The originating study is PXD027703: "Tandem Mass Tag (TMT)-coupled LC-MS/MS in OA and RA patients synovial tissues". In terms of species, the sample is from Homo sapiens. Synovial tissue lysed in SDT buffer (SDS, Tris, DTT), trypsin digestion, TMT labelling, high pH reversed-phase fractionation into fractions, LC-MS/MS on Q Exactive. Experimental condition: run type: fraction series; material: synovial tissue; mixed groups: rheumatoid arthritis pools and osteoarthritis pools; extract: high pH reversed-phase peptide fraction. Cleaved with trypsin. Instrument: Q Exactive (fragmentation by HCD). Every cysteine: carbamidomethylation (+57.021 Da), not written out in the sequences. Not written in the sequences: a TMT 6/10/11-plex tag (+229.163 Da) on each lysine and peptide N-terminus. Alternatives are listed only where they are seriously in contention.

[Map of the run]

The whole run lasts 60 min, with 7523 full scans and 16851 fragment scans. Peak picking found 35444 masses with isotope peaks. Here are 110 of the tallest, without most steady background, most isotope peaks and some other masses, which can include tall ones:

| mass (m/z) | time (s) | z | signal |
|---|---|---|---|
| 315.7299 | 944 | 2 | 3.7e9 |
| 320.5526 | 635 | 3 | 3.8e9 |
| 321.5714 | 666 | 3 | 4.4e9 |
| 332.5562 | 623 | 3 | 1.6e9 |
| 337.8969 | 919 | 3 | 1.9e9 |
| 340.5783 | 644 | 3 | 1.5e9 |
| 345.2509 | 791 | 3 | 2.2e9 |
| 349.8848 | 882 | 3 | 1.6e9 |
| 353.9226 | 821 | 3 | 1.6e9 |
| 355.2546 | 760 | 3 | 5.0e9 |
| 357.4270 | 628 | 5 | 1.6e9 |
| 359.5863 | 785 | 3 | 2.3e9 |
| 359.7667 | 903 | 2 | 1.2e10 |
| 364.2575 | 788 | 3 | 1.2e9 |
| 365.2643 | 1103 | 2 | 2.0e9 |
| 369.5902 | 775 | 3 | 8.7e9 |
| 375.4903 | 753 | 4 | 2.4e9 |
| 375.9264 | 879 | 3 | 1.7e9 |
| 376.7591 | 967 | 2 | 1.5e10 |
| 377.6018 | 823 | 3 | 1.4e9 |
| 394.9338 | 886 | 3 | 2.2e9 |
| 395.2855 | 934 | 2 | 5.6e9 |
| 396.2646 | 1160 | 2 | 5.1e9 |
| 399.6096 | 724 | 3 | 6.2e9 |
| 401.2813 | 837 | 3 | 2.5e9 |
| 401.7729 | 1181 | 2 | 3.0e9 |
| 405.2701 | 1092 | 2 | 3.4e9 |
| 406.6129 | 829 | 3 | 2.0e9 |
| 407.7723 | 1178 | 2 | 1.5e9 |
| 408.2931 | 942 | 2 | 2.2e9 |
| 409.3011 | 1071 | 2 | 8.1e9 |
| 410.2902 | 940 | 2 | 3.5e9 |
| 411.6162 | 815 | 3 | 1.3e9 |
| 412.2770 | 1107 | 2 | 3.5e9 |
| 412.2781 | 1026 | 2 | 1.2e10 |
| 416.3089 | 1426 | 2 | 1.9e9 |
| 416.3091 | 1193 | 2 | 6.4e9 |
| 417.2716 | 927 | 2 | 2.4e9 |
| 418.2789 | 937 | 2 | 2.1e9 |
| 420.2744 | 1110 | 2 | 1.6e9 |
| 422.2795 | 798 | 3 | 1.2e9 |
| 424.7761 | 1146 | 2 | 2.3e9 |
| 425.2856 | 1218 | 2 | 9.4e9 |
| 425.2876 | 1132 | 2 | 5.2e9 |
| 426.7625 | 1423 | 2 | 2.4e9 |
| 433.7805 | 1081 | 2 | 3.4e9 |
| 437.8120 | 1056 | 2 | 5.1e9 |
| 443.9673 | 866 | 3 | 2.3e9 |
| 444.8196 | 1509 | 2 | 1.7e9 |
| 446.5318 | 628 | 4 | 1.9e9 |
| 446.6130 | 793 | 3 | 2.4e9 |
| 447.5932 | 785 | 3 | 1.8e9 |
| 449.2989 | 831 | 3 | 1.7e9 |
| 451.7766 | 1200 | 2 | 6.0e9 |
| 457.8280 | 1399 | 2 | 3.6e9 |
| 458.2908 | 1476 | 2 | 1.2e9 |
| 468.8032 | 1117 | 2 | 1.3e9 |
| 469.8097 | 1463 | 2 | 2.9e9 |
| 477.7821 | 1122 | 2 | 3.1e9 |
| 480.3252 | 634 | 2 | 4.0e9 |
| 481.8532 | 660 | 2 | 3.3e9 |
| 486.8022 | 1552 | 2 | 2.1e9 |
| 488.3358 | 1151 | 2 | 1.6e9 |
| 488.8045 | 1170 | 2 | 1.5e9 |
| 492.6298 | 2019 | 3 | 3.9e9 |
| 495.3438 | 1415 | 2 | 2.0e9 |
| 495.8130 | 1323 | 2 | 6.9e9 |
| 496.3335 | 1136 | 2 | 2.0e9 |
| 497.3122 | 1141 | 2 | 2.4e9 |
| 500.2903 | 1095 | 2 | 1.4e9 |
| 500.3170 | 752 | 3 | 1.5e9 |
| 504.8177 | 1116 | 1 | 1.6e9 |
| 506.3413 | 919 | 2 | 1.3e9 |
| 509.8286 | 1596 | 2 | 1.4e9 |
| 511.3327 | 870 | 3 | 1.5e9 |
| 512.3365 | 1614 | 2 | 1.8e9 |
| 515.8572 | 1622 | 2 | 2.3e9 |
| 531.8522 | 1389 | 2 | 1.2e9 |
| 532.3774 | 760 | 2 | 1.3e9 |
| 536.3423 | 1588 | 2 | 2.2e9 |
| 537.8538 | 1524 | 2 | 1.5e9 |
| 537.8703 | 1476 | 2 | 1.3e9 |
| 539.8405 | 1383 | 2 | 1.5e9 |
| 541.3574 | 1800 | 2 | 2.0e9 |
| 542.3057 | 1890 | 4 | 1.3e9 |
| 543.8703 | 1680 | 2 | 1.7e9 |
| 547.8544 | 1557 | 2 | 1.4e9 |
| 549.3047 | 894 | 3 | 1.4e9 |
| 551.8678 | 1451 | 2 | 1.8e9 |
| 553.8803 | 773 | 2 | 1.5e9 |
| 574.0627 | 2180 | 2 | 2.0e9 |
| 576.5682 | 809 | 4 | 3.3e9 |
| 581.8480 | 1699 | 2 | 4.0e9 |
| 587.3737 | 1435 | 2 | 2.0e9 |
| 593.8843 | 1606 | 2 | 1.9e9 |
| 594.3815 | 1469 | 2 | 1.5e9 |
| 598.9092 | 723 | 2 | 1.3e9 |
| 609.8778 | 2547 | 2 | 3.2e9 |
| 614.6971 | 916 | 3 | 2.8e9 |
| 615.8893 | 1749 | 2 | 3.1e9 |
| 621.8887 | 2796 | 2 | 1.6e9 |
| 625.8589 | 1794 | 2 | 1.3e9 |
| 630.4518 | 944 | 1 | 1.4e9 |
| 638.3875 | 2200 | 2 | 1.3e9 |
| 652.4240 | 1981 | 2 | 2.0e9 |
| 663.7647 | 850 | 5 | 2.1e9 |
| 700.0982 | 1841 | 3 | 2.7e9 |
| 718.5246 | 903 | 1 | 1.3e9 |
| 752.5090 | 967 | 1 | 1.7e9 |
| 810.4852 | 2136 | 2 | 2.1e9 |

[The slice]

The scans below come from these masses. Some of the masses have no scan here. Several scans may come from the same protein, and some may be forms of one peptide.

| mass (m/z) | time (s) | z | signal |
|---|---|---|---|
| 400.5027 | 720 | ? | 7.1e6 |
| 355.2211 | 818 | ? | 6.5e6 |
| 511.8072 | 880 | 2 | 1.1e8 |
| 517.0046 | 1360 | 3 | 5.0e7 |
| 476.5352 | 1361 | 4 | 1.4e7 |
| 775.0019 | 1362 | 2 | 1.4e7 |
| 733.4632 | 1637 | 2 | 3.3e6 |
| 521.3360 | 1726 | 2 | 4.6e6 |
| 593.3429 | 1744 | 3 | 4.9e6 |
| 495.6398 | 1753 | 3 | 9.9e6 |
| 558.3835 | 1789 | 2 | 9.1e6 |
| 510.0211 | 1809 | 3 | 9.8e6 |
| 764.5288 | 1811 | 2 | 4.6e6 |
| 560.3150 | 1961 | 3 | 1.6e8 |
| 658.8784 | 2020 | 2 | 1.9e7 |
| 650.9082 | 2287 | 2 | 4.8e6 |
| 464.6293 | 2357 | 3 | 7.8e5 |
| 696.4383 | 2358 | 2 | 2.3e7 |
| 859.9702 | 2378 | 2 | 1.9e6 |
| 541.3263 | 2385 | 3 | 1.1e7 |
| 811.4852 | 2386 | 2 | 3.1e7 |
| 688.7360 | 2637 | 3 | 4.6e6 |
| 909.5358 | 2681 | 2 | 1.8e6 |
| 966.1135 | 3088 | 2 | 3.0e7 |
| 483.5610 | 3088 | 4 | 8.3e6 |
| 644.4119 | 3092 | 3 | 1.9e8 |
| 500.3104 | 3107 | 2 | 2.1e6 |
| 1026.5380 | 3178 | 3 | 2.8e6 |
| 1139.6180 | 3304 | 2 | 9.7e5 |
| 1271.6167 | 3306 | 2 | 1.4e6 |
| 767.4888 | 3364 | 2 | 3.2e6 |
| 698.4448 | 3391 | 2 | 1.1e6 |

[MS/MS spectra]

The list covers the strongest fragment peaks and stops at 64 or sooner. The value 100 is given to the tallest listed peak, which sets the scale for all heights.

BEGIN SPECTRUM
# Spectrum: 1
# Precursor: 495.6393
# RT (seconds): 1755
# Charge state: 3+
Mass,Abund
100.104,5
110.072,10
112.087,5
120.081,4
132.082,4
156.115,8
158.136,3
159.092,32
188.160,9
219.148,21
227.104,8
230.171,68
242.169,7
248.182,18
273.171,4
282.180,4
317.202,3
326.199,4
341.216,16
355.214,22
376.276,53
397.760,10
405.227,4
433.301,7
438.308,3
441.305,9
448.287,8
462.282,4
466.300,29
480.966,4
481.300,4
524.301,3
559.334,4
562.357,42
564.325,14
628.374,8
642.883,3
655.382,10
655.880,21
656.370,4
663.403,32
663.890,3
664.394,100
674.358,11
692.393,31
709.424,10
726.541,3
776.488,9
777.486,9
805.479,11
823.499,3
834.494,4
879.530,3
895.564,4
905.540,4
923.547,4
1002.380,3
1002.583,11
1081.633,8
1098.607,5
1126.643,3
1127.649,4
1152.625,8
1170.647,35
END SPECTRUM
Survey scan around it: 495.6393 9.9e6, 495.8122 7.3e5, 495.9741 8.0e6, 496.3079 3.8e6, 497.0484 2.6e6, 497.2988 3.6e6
First choice: PRPELTWK
Certainty: secure
Protein: Myosin-binding protein C, slow-type (MYBPC1, Q00872)
Matched peaks:
112.09,Imm-R-NH3
159.09,Imm-W
230.17,tag ion
242.17,b2++
273.17,y2-NH3++
282.18,b3-NH3++
355.21,b4++
376.28,y1
462.28,b6++
466.30,b2-NH3
562.36,y2
663.40,y3
692.39,b4-NH3
709.42,b4
776.49,y4
805.48,b5-NH3
895.56,a6
905.54,y5
923.55,b6
1002.58,y6

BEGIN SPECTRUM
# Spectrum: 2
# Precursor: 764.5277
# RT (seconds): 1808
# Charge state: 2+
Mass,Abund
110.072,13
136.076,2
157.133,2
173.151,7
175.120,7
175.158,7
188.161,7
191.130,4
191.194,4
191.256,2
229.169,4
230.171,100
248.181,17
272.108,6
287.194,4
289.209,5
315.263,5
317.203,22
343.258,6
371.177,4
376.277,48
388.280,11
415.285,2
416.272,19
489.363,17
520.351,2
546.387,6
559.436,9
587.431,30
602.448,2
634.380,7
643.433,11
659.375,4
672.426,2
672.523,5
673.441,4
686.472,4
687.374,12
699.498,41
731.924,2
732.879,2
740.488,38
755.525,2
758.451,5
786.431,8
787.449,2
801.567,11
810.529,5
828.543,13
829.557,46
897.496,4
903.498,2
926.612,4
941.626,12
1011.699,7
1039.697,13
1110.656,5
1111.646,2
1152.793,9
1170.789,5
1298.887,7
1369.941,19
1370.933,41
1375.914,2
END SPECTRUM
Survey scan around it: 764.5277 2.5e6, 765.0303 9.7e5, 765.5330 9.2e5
First choice: KLEPILK
Certainty: secure
Protein: Axin interactor, dorsalization-associated protein (AIDA, Q96BJ3)
Matched peaks:
230.17,tag ion
376.28,y1
489.36,y2
520.35,b5++
559.44,a1
587.43,b1
602.45,y3
672.52,a2
699.50,y4
755.53,prec-H2O++
801.57,a3
810.53,y5-H2O
828.54,y5
829.56,b3
926.61,b4
941.63,y6
1011.70,a5
1039.70,b5
1152.79,b6

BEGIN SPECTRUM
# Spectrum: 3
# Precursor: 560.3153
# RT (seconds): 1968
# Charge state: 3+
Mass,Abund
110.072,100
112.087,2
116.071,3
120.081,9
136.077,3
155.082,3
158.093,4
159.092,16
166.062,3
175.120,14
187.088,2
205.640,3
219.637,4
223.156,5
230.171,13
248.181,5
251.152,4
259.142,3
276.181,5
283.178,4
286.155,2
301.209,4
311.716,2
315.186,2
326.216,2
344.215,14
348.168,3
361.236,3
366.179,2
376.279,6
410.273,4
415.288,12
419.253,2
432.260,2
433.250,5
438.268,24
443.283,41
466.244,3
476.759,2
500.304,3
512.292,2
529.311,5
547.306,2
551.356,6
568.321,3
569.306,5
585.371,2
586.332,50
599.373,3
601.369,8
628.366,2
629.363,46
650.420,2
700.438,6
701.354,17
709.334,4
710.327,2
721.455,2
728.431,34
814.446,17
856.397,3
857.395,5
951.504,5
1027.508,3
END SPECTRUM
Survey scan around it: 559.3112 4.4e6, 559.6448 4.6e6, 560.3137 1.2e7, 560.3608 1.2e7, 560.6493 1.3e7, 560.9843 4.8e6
First choice: none found

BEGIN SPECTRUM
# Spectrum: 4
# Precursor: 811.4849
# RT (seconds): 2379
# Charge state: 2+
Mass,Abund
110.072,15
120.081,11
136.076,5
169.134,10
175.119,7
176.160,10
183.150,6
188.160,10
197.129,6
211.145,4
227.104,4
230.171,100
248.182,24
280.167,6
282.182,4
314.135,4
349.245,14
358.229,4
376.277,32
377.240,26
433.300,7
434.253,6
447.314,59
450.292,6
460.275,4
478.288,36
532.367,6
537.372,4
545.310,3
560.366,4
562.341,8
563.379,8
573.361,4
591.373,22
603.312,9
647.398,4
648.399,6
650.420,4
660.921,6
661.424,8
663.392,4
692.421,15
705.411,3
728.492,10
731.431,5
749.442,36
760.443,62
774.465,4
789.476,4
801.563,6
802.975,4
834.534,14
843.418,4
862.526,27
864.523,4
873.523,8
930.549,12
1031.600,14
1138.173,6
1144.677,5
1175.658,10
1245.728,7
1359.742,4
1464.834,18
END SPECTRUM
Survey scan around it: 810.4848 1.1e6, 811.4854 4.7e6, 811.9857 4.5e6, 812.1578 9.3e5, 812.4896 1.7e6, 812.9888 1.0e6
First choice: FTITGLPTDAK
Certainty: secure
Protein: Myosin-binding protein C, slow-type (MYBPC1, Q00872)
Matched peaks:
120.08,Imm-F
183.15,int. LP-CO
211.15,int. LP
230.17,tag ion
314.14,int. PTD
349.25,a1
376.28,y1
377.24,b1
447.31,y2
450.29,a2
460.28,b2-H2O
478.29,b2
545.31,y3-NH3
562.34,y3
563.38,a3
573.36,b3-H2O
591.37,b3
663.39,y4
692.42,b4
731.43,b5-H2O
749.44,b5
760.44,y5
802.98,prec-NH3++
834.53,a6
862.53,b6
873.52,y6
930.55,y7
1031.60,y8
1144.68,y9
1175.66,b9
1245.73,y10

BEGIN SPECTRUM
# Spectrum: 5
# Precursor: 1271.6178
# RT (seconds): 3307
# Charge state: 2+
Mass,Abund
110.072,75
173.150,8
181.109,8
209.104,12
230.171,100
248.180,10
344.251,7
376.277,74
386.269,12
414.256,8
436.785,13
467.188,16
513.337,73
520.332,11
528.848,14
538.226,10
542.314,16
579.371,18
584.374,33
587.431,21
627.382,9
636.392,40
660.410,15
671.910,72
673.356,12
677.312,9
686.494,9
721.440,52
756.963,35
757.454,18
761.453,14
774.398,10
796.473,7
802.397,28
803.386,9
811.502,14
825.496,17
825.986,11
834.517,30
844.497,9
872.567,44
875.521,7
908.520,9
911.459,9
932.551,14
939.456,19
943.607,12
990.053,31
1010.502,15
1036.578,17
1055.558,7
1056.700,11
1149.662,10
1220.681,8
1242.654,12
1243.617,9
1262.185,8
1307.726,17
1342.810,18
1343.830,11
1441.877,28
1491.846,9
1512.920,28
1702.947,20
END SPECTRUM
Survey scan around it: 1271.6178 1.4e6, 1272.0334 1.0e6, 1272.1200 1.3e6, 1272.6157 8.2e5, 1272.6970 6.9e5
First choice: PSQMEHAMETMMFTFHK picked at isotope +1
Certainty: secure
Protein: Protein S100-A10 (S100A10, P60903)
Matched peaks:
110.07,Imm-H
230.17,tag ion
376.28,y1
414.26,b2
513.34,y2
542.31,b3
660.41,y3
673.36,b4
677.31,b10-H2O++
761.45,y4
774.40,a5
802.40,b5
908.52,y5
911.46,a6
939.46,b6
1010.50,b7

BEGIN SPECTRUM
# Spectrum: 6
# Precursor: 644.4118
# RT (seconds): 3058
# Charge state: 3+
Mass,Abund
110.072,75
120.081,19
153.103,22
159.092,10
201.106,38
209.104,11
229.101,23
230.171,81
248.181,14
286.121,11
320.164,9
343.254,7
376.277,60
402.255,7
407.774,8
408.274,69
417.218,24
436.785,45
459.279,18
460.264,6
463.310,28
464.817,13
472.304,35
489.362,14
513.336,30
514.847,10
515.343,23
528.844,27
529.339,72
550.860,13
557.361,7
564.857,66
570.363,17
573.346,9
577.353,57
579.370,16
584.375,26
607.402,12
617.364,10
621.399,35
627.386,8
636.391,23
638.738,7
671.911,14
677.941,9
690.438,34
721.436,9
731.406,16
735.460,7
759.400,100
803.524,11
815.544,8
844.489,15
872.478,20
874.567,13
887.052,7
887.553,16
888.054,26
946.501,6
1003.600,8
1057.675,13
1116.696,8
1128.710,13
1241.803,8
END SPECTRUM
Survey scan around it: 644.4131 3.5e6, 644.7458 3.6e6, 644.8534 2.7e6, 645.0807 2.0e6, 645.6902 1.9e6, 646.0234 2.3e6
First choice: LKDLEALLNSK
Certainty: secure
Protein: Prelamin-A/C (LMNA, P02545)
Matched peaks:
230.17,tag ion
343.25,b1
376.28,y1
408.27,b3++
463.31,y2
464.82,b4++
529.34,b5++
564.86,b6++
577.35,y3
621.40,b7++
638.74,prec-NH3+++
677.94,b8++
690.44,y4
803.52,y5
815.54,b3
874.57,y6
1003.60,y7
1057.68,b5
1116.70,y8
1128.71,b6
1241.80,b7

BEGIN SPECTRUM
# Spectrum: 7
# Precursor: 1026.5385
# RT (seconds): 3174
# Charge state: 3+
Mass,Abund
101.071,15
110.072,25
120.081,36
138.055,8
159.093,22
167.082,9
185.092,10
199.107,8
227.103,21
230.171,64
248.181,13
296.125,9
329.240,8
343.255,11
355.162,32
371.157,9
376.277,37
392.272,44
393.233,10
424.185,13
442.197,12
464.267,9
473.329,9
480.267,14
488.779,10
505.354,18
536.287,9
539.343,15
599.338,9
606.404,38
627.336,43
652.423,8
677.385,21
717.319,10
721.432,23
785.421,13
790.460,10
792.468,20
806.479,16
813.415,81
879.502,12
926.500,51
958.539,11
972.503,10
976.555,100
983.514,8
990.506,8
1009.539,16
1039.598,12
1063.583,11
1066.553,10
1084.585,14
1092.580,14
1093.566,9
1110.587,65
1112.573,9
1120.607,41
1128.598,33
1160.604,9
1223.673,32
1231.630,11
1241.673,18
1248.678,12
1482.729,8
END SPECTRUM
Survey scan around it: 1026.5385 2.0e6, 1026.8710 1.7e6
First choice: no confident match

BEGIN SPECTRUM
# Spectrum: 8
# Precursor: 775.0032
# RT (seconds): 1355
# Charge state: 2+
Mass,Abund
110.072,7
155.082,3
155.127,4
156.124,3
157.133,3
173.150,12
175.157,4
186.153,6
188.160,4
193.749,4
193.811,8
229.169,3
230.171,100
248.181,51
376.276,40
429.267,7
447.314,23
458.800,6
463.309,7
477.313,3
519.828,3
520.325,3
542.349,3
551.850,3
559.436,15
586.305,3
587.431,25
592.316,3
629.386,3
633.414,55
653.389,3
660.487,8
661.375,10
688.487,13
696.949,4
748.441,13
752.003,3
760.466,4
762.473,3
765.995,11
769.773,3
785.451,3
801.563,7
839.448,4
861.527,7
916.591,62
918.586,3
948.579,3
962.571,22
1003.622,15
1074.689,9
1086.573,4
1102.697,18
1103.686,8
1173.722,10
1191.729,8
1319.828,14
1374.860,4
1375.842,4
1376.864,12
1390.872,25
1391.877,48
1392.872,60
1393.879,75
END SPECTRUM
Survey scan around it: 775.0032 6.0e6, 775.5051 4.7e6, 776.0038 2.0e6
First choice: KTLDSVAK
Certainty: secure
Protein: Prelamin-A/C (LMNA, P02545)
Matched peaks:
230.17,tag ion
376.28,y1
447.31,y2
458.80,b4++
551.85,b6++
559.44,a1
587.43,b1
633.41,y4
660.49,a2
688.49,b2
748.44,y5
766.00,prec-H2O++
801.56,b3
861.53,y6
916.59,b4
962.57,y7
1003.62,b5
1074.69,a6
1102.70,b6
1173.72,b7

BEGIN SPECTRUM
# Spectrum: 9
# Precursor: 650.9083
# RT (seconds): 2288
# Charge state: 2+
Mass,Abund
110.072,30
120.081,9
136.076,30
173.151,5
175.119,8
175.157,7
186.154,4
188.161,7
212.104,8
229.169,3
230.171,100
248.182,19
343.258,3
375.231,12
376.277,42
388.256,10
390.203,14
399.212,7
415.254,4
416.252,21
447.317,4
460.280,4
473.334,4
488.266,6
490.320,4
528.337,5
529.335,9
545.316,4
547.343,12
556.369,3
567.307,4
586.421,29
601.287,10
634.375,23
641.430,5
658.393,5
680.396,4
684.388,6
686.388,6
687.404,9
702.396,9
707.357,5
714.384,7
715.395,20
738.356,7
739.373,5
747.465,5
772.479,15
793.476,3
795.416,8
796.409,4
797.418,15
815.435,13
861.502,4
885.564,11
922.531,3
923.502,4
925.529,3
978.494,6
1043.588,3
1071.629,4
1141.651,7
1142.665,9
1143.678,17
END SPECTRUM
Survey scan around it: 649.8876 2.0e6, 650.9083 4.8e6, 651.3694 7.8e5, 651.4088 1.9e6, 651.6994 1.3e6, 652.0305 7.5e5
First choice: WLGEPIK
Certainty: probable
Protein: Protein arginine N-methyltransferase 5 (PRMT5, O14744)
Matched peaks:
230.17,tag ion
376.28,y1
388.26,a1
416.25,b1
529.34,b2
687.40,a4
715.40,b4
772.48,y5
885.56,y6
925.53,b6

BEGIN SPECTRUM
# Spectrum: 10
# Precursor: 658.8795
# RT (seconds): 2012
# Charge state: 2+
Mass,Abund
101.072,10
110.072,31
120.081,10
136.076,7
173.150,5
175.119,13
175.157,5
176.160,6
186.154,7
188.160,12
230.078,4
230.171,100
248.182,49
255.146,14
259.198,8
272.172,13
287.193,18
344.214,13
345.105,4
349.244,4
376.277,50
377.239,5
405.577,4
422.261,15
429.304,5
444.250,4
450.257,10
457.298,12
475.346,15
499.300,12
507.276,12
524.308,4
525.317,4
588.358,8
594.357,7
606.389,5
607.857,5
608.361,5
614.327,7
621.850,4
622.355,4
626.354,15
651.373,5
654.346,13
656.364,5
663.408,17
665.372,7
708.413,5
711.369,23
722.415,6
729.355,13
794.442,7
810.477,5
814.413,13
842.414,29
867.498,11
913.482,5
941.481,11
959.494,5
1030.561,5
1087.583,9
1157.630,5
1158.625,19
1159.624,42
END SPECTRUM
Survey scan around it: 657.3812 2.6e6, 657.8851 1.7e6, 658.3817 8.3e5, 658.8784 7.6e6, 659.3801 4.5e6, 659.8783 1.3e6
First choice: GYGFGMVK
Certainty: secure
Protein: Non-selective voltage-gated ion channel VDAC3 (VDAC3, Q9Y277)
Matched peaks:
120.08,Imm-F
136.08,Imm-Y
230.17,tag ion
259.20,a1
287.19,b1
376.28,y1
422.26,a2
450.26,b2
475.35,y2
507.28,b3
606.39,y3
626.35,a4
654.35,b4
663.41,y4
711.37,b5
810.48,y5
814.41,a6
842.41,b6
867.50,y6
913.48,a7
941.48,b7
1030.56,y7

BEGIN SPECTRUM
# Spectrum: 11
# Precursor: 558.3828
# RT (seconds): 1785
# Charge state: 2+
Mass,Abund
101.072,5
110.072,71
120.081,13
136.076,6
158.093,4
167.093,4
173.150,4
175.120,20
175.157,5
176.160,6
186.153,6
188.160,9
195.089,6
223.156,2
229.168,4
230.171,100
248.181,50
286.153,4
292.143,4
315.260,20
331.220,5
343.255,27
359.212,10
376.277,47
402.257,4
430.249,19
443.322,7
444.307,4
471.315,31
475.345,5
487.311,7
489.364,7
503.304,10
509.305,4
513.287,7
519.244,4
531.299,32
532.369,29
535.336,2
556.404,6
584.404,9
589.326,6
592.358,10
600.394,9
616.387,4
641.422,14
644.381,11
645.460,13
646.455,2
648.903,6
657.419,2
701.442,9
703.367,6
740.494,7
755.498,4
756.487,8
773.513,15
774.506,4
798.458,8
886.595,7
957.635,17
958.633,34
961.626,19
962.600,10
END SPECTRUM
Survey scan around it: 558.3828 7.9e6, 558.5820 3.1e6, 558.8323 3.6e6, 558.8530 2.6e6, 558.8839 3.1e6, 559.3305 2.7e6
First choice: IGALGVK
Certainty: secure
Protein: Uncharacterized protein KIAA1755 (KIAA1755, Q5JYT7)
Matched peaks:
230.17,tag ion
315.26,a1
343.26,b1
376.28,y1
443.32,a3
471.32,b3
475.35,y2
532.37,y3
556.40,a4
584.40,b4
641.42,b5
645.46,y4
740.49,b6
756.49,y6-NH3
773.51,y6

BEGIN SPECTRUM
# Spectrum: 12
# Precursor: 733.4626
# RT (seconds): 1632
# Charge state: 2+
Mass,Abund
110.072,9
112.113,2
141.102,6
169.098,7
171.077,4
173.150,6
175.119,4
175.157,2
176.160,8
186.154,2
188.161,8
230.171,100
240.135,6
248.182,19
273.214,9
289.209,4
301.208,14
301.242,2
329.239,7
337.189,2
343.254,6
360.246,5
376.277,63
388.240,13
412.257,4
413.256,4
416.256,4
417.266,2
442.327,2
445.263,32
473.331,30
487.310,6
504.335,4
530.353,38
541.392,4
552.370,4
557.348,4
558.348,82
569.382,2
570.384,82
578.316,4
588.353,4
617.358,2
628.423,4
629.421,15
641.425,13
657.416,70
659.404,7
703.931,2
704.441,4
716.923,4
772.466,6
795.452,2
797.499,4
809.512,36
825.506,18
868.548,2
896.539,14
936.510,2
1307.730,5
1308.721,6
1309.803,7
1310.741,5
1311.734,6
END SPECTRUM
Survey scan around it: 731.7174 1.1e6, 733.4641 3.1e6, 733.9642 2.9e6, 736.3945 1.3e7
First choice: unknown

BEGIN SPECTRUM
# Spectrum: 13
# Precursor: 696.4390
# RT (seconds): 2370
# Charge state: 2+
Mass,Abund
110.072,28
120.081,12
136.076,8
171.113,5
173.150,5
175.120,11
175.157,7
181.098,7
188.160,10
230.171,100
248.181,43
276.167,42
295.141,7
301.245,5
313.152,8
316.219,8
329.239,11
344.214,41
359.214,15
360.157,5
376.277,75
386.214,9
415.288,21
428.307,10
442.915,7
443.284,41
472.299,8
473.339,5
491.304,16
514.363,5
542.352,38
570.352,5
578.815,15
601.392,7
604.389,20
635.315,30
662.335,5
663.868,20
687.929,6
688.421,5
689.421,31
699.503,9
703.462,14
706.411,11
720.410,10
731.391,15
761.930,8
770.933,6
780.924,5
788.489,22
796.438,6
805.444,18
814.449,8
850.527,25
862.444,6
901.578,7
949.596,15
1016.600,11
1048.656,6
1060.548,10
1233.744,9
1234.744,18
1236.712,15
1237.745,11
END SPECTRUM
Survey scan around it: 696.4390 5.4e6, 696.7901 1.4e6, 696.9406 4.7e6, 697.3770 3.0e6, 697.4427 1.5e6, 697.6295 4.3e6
First choice: NVVFVIDK
Certainty: secure
Protein: Inter-alpha-trypsin inhibitor heavy chain H4 (ITIH4, Q14624)
Matched peaks:
120.08,Imm-F
230.17,tag ion
316.22,a1
344.21,b1
376.28,y1
415.29,a2
443.28,b2
491.30,y2
542.35,b3
604.39,y3
687.93,prec-NH3++
689.42,b4
703.46,y4
788.49,b5
850.53,y5
901.58,b6
949.60,y6
1016.60,b7
1048.66,y7

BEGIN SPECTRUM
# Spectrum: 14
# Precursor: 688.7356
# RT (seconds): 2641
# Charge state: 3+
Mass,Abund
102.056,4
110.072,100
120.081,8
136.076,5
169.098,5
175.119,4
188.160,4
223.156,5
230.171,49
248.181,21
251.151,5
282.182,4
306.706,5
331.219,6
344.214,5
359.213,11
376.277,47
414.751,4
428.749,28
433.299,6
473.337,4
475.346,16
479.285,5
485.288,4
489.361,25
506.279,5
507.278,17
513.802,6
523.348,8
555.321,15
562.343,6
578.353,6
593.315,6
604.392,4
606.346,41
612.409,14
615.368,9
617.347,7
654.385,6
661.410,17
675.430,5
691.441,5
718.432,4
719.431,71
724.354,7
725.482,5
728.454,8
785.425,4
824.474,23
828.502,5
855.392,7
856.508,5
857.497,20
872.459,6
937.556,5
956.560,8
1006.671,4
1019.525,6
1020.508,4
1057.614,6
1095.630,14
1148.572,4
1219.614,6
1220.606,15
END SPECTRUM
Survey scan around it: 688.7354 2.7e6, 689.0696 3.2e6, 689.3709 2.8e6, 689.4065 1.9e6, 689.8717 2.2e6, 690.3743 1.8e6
First choice: GGYVLHIGTIYGDLK
Certainty: secure
Protein: Alanine--tRNA ligase, cytoplasmic (AARS1, P49588)
Matched peaks:
110.07,Imm-H
136.08,Imm-Y
223.16,int. LH-CO
230.17,tag ion
251.15,int. LH
344.21,b2
376.28,y1
428.75,b6++
479.29,a3
485.29,b7++
489.36,y2
507.28,b3
513.80,b8++
555.32,b9-H2O++
578.35,a4
604.39,y3
606.35,b4
661.41,y4
691.44,a5
719.43,b5
824.47,y5
937.56,y6
1095.63,y8
Looks chimeric with: EFSMMFK [z=2] - b2 506.28, y2 523.35, b3 593.32, y3 654.39, b4 724.35, y4 785.43, b5 855.39, y5 872.46, y6 1019.53

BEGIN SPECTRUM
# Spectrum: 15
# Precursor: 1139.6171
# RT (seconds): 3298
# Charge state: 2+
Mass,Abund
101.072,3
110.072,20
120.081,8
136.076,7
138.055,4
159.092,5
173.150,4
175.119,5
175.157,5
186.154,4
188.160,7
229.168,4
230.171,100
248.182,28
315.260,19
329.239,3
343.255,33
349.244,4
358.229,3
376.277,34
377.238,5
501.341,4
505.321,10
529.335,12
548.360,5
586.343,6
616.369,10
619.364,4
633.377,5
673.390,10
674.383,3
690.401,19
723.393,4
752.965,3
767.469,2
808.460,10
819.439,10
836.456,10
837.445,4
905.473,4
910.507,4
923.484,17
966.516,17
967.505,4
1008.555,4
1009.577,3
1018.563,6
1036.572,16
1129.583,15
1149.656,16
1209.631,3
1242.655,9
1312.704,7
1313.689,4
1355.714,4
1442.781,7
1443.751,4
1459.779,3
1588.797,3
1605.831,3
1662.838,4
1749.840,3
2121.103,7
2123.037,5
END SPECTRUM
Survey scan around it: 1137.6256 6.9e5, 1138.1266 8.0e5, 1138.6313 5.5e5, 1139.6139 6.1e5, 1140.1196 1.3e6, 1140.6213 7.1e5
First choice: LWSGYSLLYFEGQEK
Certainty: secure
Protein: Collagen alpha-2(IV) chain (COL4A2, P08572)
Matched peaks:
101.07,Imm-Q
120.08,Imm-F
136.08,Imm-Y
159.09,Imm-W
230.17,tag ion
315.26,a1
343.26,b1
376.28,y1
501.34,a2
505.32,y2
529.34,b2
616.37,b3
633.38,y3
673.39,b4
690.40,y4
808.46,a5
819.44,y5
836.46,b5
905.47,b6-H2O
923.48,b6
966.52,y6
1018.56,b7-H2O
1036.57,b7
1129.58,y7
1149.66,b8
1242.66,y8
1312.70,b9
1442.78,y10
1459.78,b10
1605.83,y11
1662.84,y12

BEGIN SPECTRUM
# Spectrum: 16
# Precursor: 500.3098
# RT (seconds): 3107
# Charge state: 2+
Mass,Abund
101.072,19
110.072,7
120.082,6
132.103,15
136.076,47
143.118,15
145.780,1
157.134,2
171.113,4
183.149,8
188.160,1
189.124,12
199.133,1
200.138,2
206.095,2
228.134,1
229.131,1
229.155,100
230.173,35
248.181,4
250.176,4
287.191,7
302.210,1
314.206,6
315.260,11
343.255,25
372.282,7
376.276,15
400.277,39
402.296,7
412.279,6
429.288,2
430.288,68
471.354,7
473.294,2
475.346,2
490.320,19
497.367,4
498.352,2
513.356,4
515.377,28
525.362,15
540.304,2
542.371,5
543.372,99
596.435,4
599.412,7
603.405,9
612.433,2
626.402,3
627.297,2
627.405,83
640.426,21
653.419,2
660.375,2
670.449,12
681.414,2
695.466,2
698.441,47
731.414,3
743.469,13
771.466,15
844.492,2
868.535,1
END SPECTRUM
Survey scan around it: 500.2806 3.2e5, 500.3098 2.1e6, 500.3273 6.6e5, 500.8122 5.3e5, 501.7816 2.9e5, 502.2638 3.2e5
First choice: LSLPMPI
Certainty: secure
Protein: ER lumen protein-retaining receptor 3 (KDELR3, O43731)
Matched peaks:
132.10,y1
229.16,y2
230.17,tag ion
315.26,a1
343.26,b1
402.30,a2
412.28,b2-H2O
430.29,b2
515.38,a3
525.36,b3-H2O
543.37,b3
612.43,a4
640.43,b4
743.47,a5
771.47,b5

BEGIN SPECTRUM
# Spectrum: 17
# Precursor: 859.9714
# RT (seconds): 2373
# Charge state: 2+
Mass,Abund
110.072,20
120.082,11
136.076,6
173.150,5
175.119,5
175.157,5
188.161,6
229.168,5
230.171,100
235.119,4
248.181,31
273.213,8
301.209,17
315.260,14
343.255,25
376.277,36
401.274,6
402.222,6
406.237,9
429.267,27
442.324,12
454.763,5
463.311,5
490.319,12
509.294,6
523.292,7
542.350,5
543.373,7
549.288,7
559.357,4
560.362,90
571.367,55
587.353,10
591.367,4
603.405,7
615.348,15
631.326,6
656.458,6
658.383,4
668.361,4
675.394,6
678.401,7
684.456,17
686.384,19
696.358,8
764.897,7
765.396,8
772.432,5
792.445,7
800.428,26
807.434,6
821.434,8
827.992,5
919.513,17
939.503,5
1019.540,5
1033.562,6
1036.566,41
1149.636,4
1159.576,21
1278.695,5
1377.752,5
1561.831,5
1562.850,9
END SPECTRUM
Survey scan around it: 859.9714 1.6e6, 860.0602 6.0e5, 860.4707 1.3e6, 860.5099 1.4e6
First choice: AQWANPFDPSK
Certainty: secure
Protein: Thyroxine-binding globulin (SERPINA7, P05543)
Matched peaks:
120.08,Imm-F
230.17,tag ion
273.21,a1
301.21,b1
376.28,y1
401.27,a2
429.27,b2
463.31,y2
542.35,y3-H2O
560.36,y3
587.35,a3
615.35,b3
675.39,y4
686.38,b4
772.43,a5
800.43,b5
919.51,y6
1033.56,y7
1159.58,b8
Looks chimeric with: IVEIPFNSTNK [z=2] - b2 442.32, y2 490.32, b3 571.37, y3 591.37, y4 678.40, b4 684.46, y5 792.45, y7 1036.57, y9 1278.70

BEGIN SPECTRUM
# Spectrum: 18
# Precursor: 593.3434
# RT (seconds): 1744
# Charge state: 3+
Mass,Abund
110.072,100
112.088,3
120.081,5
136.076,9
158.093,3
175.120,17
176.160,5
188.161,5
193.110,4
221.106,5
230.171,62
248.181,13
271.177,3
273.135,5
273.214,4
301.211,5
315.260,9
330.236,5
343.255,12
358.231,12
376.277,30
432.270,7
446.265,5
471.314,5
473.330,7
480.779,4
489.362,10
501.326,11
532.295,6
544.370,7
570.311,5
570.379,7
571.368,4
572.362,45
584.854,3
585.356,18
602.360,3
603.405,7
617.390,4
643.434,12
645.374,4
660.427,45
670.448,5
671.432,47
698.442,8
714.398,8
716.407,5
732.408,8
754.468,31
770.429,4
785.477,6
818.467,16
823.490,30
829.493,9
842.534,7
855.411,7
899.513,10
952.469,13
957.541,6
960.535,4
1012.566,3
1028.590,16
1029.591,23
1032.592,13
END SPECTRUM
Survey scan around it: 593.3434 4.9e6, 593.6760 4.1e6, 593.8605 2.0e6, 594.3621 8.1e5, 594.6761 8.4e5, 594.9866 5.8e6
First choice: LTGAVM(ox)HYGNLK
Certainty: secure
Protein: Myosin-2 (MYH2, Q9UKX2)
Matched peaks:
110.07,Imm-H
136.08,Imm-Y
230.17,tag ion
315.26,a1
343.26,b1
376.28,y1
473.33,a3
480.78,y6++
489.36,y2
501.33,b3
544.37,a4
572.36,b4
603.41,y3
643.43,a5
660.43,y4
671.43,b5
754.47,b6-CH4SO
818.47,b6
823.49,y5
Looks chimeric with: QINLSNIR [z=2] - y1 175.12, b2 471.31, b3 585.36, y5 602.36, b4 698.44, y6 716.41, b5 785.48, y7 829.49, b6 899.51

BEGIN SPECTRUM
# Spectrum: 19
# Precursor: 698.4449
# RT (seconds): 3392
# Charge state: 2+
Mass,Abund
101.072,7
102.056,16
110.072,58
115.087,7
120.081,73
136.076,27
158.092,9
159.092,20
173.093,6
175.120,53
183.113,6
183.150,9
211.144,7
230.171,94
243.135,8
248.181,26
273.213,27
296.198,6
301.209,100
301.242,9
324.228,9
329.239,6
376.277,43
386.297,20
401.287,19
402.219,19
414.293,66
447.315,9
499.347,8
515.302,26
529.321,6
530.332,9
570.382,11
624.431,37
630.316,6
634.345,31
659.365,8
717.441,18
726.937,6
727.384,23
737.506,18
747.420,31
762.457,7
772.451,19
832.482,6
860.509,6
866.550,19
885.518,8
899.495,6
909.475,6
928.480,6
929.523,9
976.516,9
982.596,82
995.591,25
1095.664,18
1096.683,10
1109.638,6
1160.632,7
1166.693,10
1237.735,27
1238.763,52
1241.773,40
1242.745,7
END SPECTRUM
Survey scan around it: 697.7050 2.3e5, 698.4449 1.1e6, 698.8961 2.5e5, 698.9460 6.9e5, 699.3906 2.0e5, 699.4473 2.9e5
First choice: ALPILEELLR
Certainty: secure
Protein: Protein O-mannosyl-transferase TMTC3 (TMTC3, Q6ZXV5)
Matched peaks:
102.06,Imm-E
158.09,y1-NH3
175.12,y1
230.17,tag ion
273.21,a1
301.21,b1
324.23,int. LPI
386.30,a2
401.29,y3
414.29,b2
530.33,y4
624.43,b4
659.37,y5
737.51,b5
772.45,y6
866.55,b6
982.60,y8
995.59,b7
1095.66,y9

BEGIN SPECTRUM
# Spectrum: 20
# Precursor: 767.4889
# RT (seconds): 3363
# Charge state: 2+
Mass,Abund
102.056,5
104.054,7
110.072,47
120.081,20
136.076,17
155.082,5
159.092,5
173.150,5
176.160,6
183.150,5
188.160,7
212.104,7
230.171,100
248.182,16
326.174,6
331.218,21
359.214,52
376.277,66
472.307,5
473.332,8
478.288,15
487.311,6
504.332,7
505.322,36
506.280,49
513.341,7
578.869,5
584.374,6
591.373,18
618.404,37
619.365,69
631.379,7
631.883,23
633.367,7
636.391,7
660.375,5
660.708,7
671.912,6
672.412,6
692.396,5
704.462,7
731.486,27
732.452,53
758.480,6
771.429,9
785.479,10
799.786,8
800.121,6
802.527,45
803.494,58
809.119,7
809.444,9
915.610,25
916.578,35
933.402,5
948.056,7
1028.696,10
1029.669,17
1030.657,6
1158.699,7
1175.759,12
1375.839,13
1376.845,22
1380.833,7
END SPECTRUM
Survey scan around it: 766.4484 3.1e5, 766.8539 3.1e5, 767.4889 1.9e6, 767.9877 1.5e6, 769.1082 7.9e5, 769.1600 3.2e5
First choice: EFLIALLEK
Certainty: secure
Protein: DnaJ homolog subfamily C member 13 (DNAJC13, O75165)
Matched peaks:
102.06,Imm-E
120.08,Imm-F
230.17,tag ion
331.22,a1
359.21,b1
376.28,y1
478.29,a2
487.31,y2-H2O
505.32,y2
506.28,b2
591.37,a3
618.40,y3
619.37,b3
704.46,a4
731.49,y4
732.45,b4
758.48,prec-H2O++
785.48,b5-H2O
802.53,y5
803.49,b5
915.61,y6
916.58,b6
1028.70,y7
1029.67,b7
1158.70,b8
1175.76,y8

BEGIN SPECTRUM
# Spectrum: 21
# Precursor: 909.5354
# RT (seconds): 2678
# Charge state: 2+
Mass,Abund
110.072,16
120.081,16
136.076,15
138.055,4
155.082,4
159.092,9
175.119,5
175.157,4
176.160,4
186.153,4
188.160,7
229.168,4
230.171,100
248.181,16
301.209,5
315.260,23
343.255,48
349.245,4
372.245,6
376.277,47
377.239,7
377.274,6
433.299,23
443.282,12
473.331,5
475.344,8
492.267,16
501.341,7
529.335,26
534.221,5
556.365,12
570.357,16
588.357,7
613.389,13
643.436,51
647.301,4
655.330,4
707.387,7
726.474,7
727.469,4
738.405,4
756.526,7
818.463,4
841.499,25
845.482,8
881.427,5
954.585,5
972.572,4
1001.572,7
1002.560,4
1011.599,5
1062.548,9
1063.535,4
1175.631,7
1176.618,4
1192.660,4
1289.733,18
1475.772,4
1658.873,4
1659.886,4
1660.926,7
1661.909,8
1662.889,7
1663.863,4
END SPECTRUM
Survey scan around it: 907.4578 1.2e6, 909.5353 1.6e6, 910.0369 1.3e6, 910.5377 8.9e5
First choice: IWPGYSELPAVK
Certainty: secure
Protein: Cyclin-dependent kinase 11B (CDK11B, P21127)
Matched peaks:
136.08,Imm-Y
155.08,int. PG
159.09,Imm-W
230.17,tag ion
315.26,a1
343.26,b1
376.28,y1
443.28,y6++
475.34,y2
501.34,a2
529.34,b2
534.22,int. PGYSE
643.44,y4
647.30,int. PGYSEL
738.41,y11++
756.53,y5
954.59,y7-H2O
1062.55,b7
1175.63,b8
1289.73,y10

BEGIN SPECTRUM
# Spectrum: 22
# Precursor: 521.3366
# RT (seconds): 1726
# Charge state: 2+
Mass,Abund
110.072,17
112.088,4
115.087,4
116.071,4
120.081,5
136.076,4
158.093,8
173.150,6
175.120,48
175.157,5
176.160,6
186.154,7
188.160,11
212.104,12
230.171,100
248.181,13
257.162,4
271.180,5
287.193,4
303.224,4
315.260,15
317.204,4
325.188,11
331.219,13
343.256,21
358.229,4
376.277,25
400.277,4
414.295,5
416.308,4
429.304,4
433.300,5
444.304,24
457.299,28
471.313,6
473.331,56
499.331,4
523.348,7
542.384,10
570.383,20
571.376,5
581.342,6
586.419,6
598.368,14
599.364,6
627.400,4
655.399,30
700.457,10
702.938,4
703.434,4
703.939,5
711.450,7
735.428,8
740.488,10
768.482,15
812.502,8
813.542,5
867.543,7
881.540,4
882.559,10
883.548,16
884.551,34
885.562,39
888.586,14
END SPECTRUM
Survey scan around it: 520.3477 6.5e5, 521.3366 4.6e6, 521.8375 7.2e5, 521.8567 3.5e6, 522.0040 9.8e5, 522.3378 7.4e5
First choice: TLPNLVR
Certainty: probable
Protein: Stabilin-1 (STAB1, Q9NY15)
Matched peaks:
112.09,Imm-R-NH3
158.09,y1-NH3
175.12,y1
230.17,tag ion
257.16,y2-NH3
303.22,a1
325.19,int. LPN
331.22,b1
416.31,a2
444.30,b2
523.35,b3-H2O
581.34,y5-NH3
598.37,y5
627.40,a4
655.40,b4
711.45,y6
740.49,a5
768.48,b5
867.54,b6

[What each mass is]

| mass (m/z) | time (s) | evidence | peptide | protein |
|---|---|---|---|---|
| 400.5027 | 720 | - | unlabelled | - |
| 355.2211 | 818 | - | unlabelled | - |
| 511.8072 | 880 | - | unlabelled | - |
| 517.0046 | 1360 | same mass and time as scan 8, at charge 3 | KTLDSVAK | LMNA |
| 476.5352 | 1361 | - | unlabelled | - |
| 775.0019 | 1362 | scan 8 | KTLDSVAK | LMNA |
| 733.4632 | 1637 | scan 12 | unlabelled | - |
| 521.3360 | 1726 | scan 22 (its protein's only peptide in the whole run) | TLPNLVR | STAB1 (rests on one peptide) |
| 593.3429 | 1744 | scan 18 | LTGAVM(ox)HYGNLK | MYH2 |
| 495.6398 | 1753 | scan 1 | PRPELTWK | MYBPC1 |
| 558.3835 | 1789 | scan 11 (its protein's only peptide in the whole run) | IGALGVK | KIAA1755 (rests on one peptide) |
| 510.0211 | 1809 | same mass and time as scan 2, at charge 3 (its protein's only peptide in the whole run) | KLEPILK | AIDA (rests on one peptide) |
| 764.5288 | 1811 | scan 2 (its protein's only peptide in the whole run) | KLEPILK | AIDA (rests on one peptide) |
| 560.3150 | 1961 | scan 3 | unlabelled | - |
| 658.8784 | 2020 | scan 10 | GYGFGMVK | VDAC3 |
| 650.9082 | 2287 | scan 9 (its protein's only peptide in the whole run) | WLGEPIK | PRMT5 (rests on one peptide) |
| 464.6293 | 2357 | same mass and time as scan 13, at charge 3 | NVVFVIDK | ITIH4 |
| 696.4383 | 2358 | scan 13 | NVVFVIDK | ITIH4 |
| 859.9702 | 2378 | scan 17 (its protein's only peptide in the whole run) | AQWANPFDPSK | SERPINA7 (rests on one peptide) |
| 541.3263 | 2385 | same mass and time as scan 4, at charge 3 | FTITGLPTDAK | MYBPC1 |
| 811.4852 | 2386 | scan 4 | FTITGLPTDAK | MYBPC1 |
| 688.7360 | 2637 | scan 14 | GGYVLHIGTIYGDLK | AARS1 |
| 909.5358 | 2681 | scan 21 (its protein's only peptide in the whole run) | IWPGYSELPAVK | CDK11B (rests on one peptide) |
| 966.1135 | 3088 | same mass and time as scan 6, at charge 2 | LKDLEALLNSK | LMNA |
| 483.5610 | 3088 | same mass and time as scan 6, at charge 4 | LKDLEALLNSK | LMNA |
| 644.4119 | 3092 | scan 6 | LKDLEALLNSK | LMNA |
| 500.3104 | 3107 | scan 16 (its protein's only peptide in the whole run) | LSLPMPI | KDELR3 (rests on one peptide) |
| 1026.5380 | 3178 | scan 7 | unlabelled | - |
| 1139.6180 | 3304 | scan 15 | LWSGYSLLYFEGQEK | COL4A2 |
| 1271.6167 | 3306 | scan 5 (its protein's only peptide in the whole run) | PSQMEHAMETMMFTFHK picked at isotope +1 | S100A10 (rests on one peptide) |
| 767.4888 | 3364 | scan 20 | EFLIALLEK | DNAJC13 |
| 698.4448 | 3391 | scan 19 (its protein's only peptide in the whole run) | ALPILEELLR | TMTC3 (rests on one peptide) |

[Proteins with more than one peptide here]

- Scans 1 and 4: 2 peptides of Myosin-binding protein C, slow-type (MYBPC1, Q00872). These scans cover residues 795-805 and 867-874 of its 1141 residues.
- Scans 6 and 8: 2 peptides of Prelamin-A/C (LMNA, P02545). These scans cover residues 90-97 and 134-144 of its 664 residues.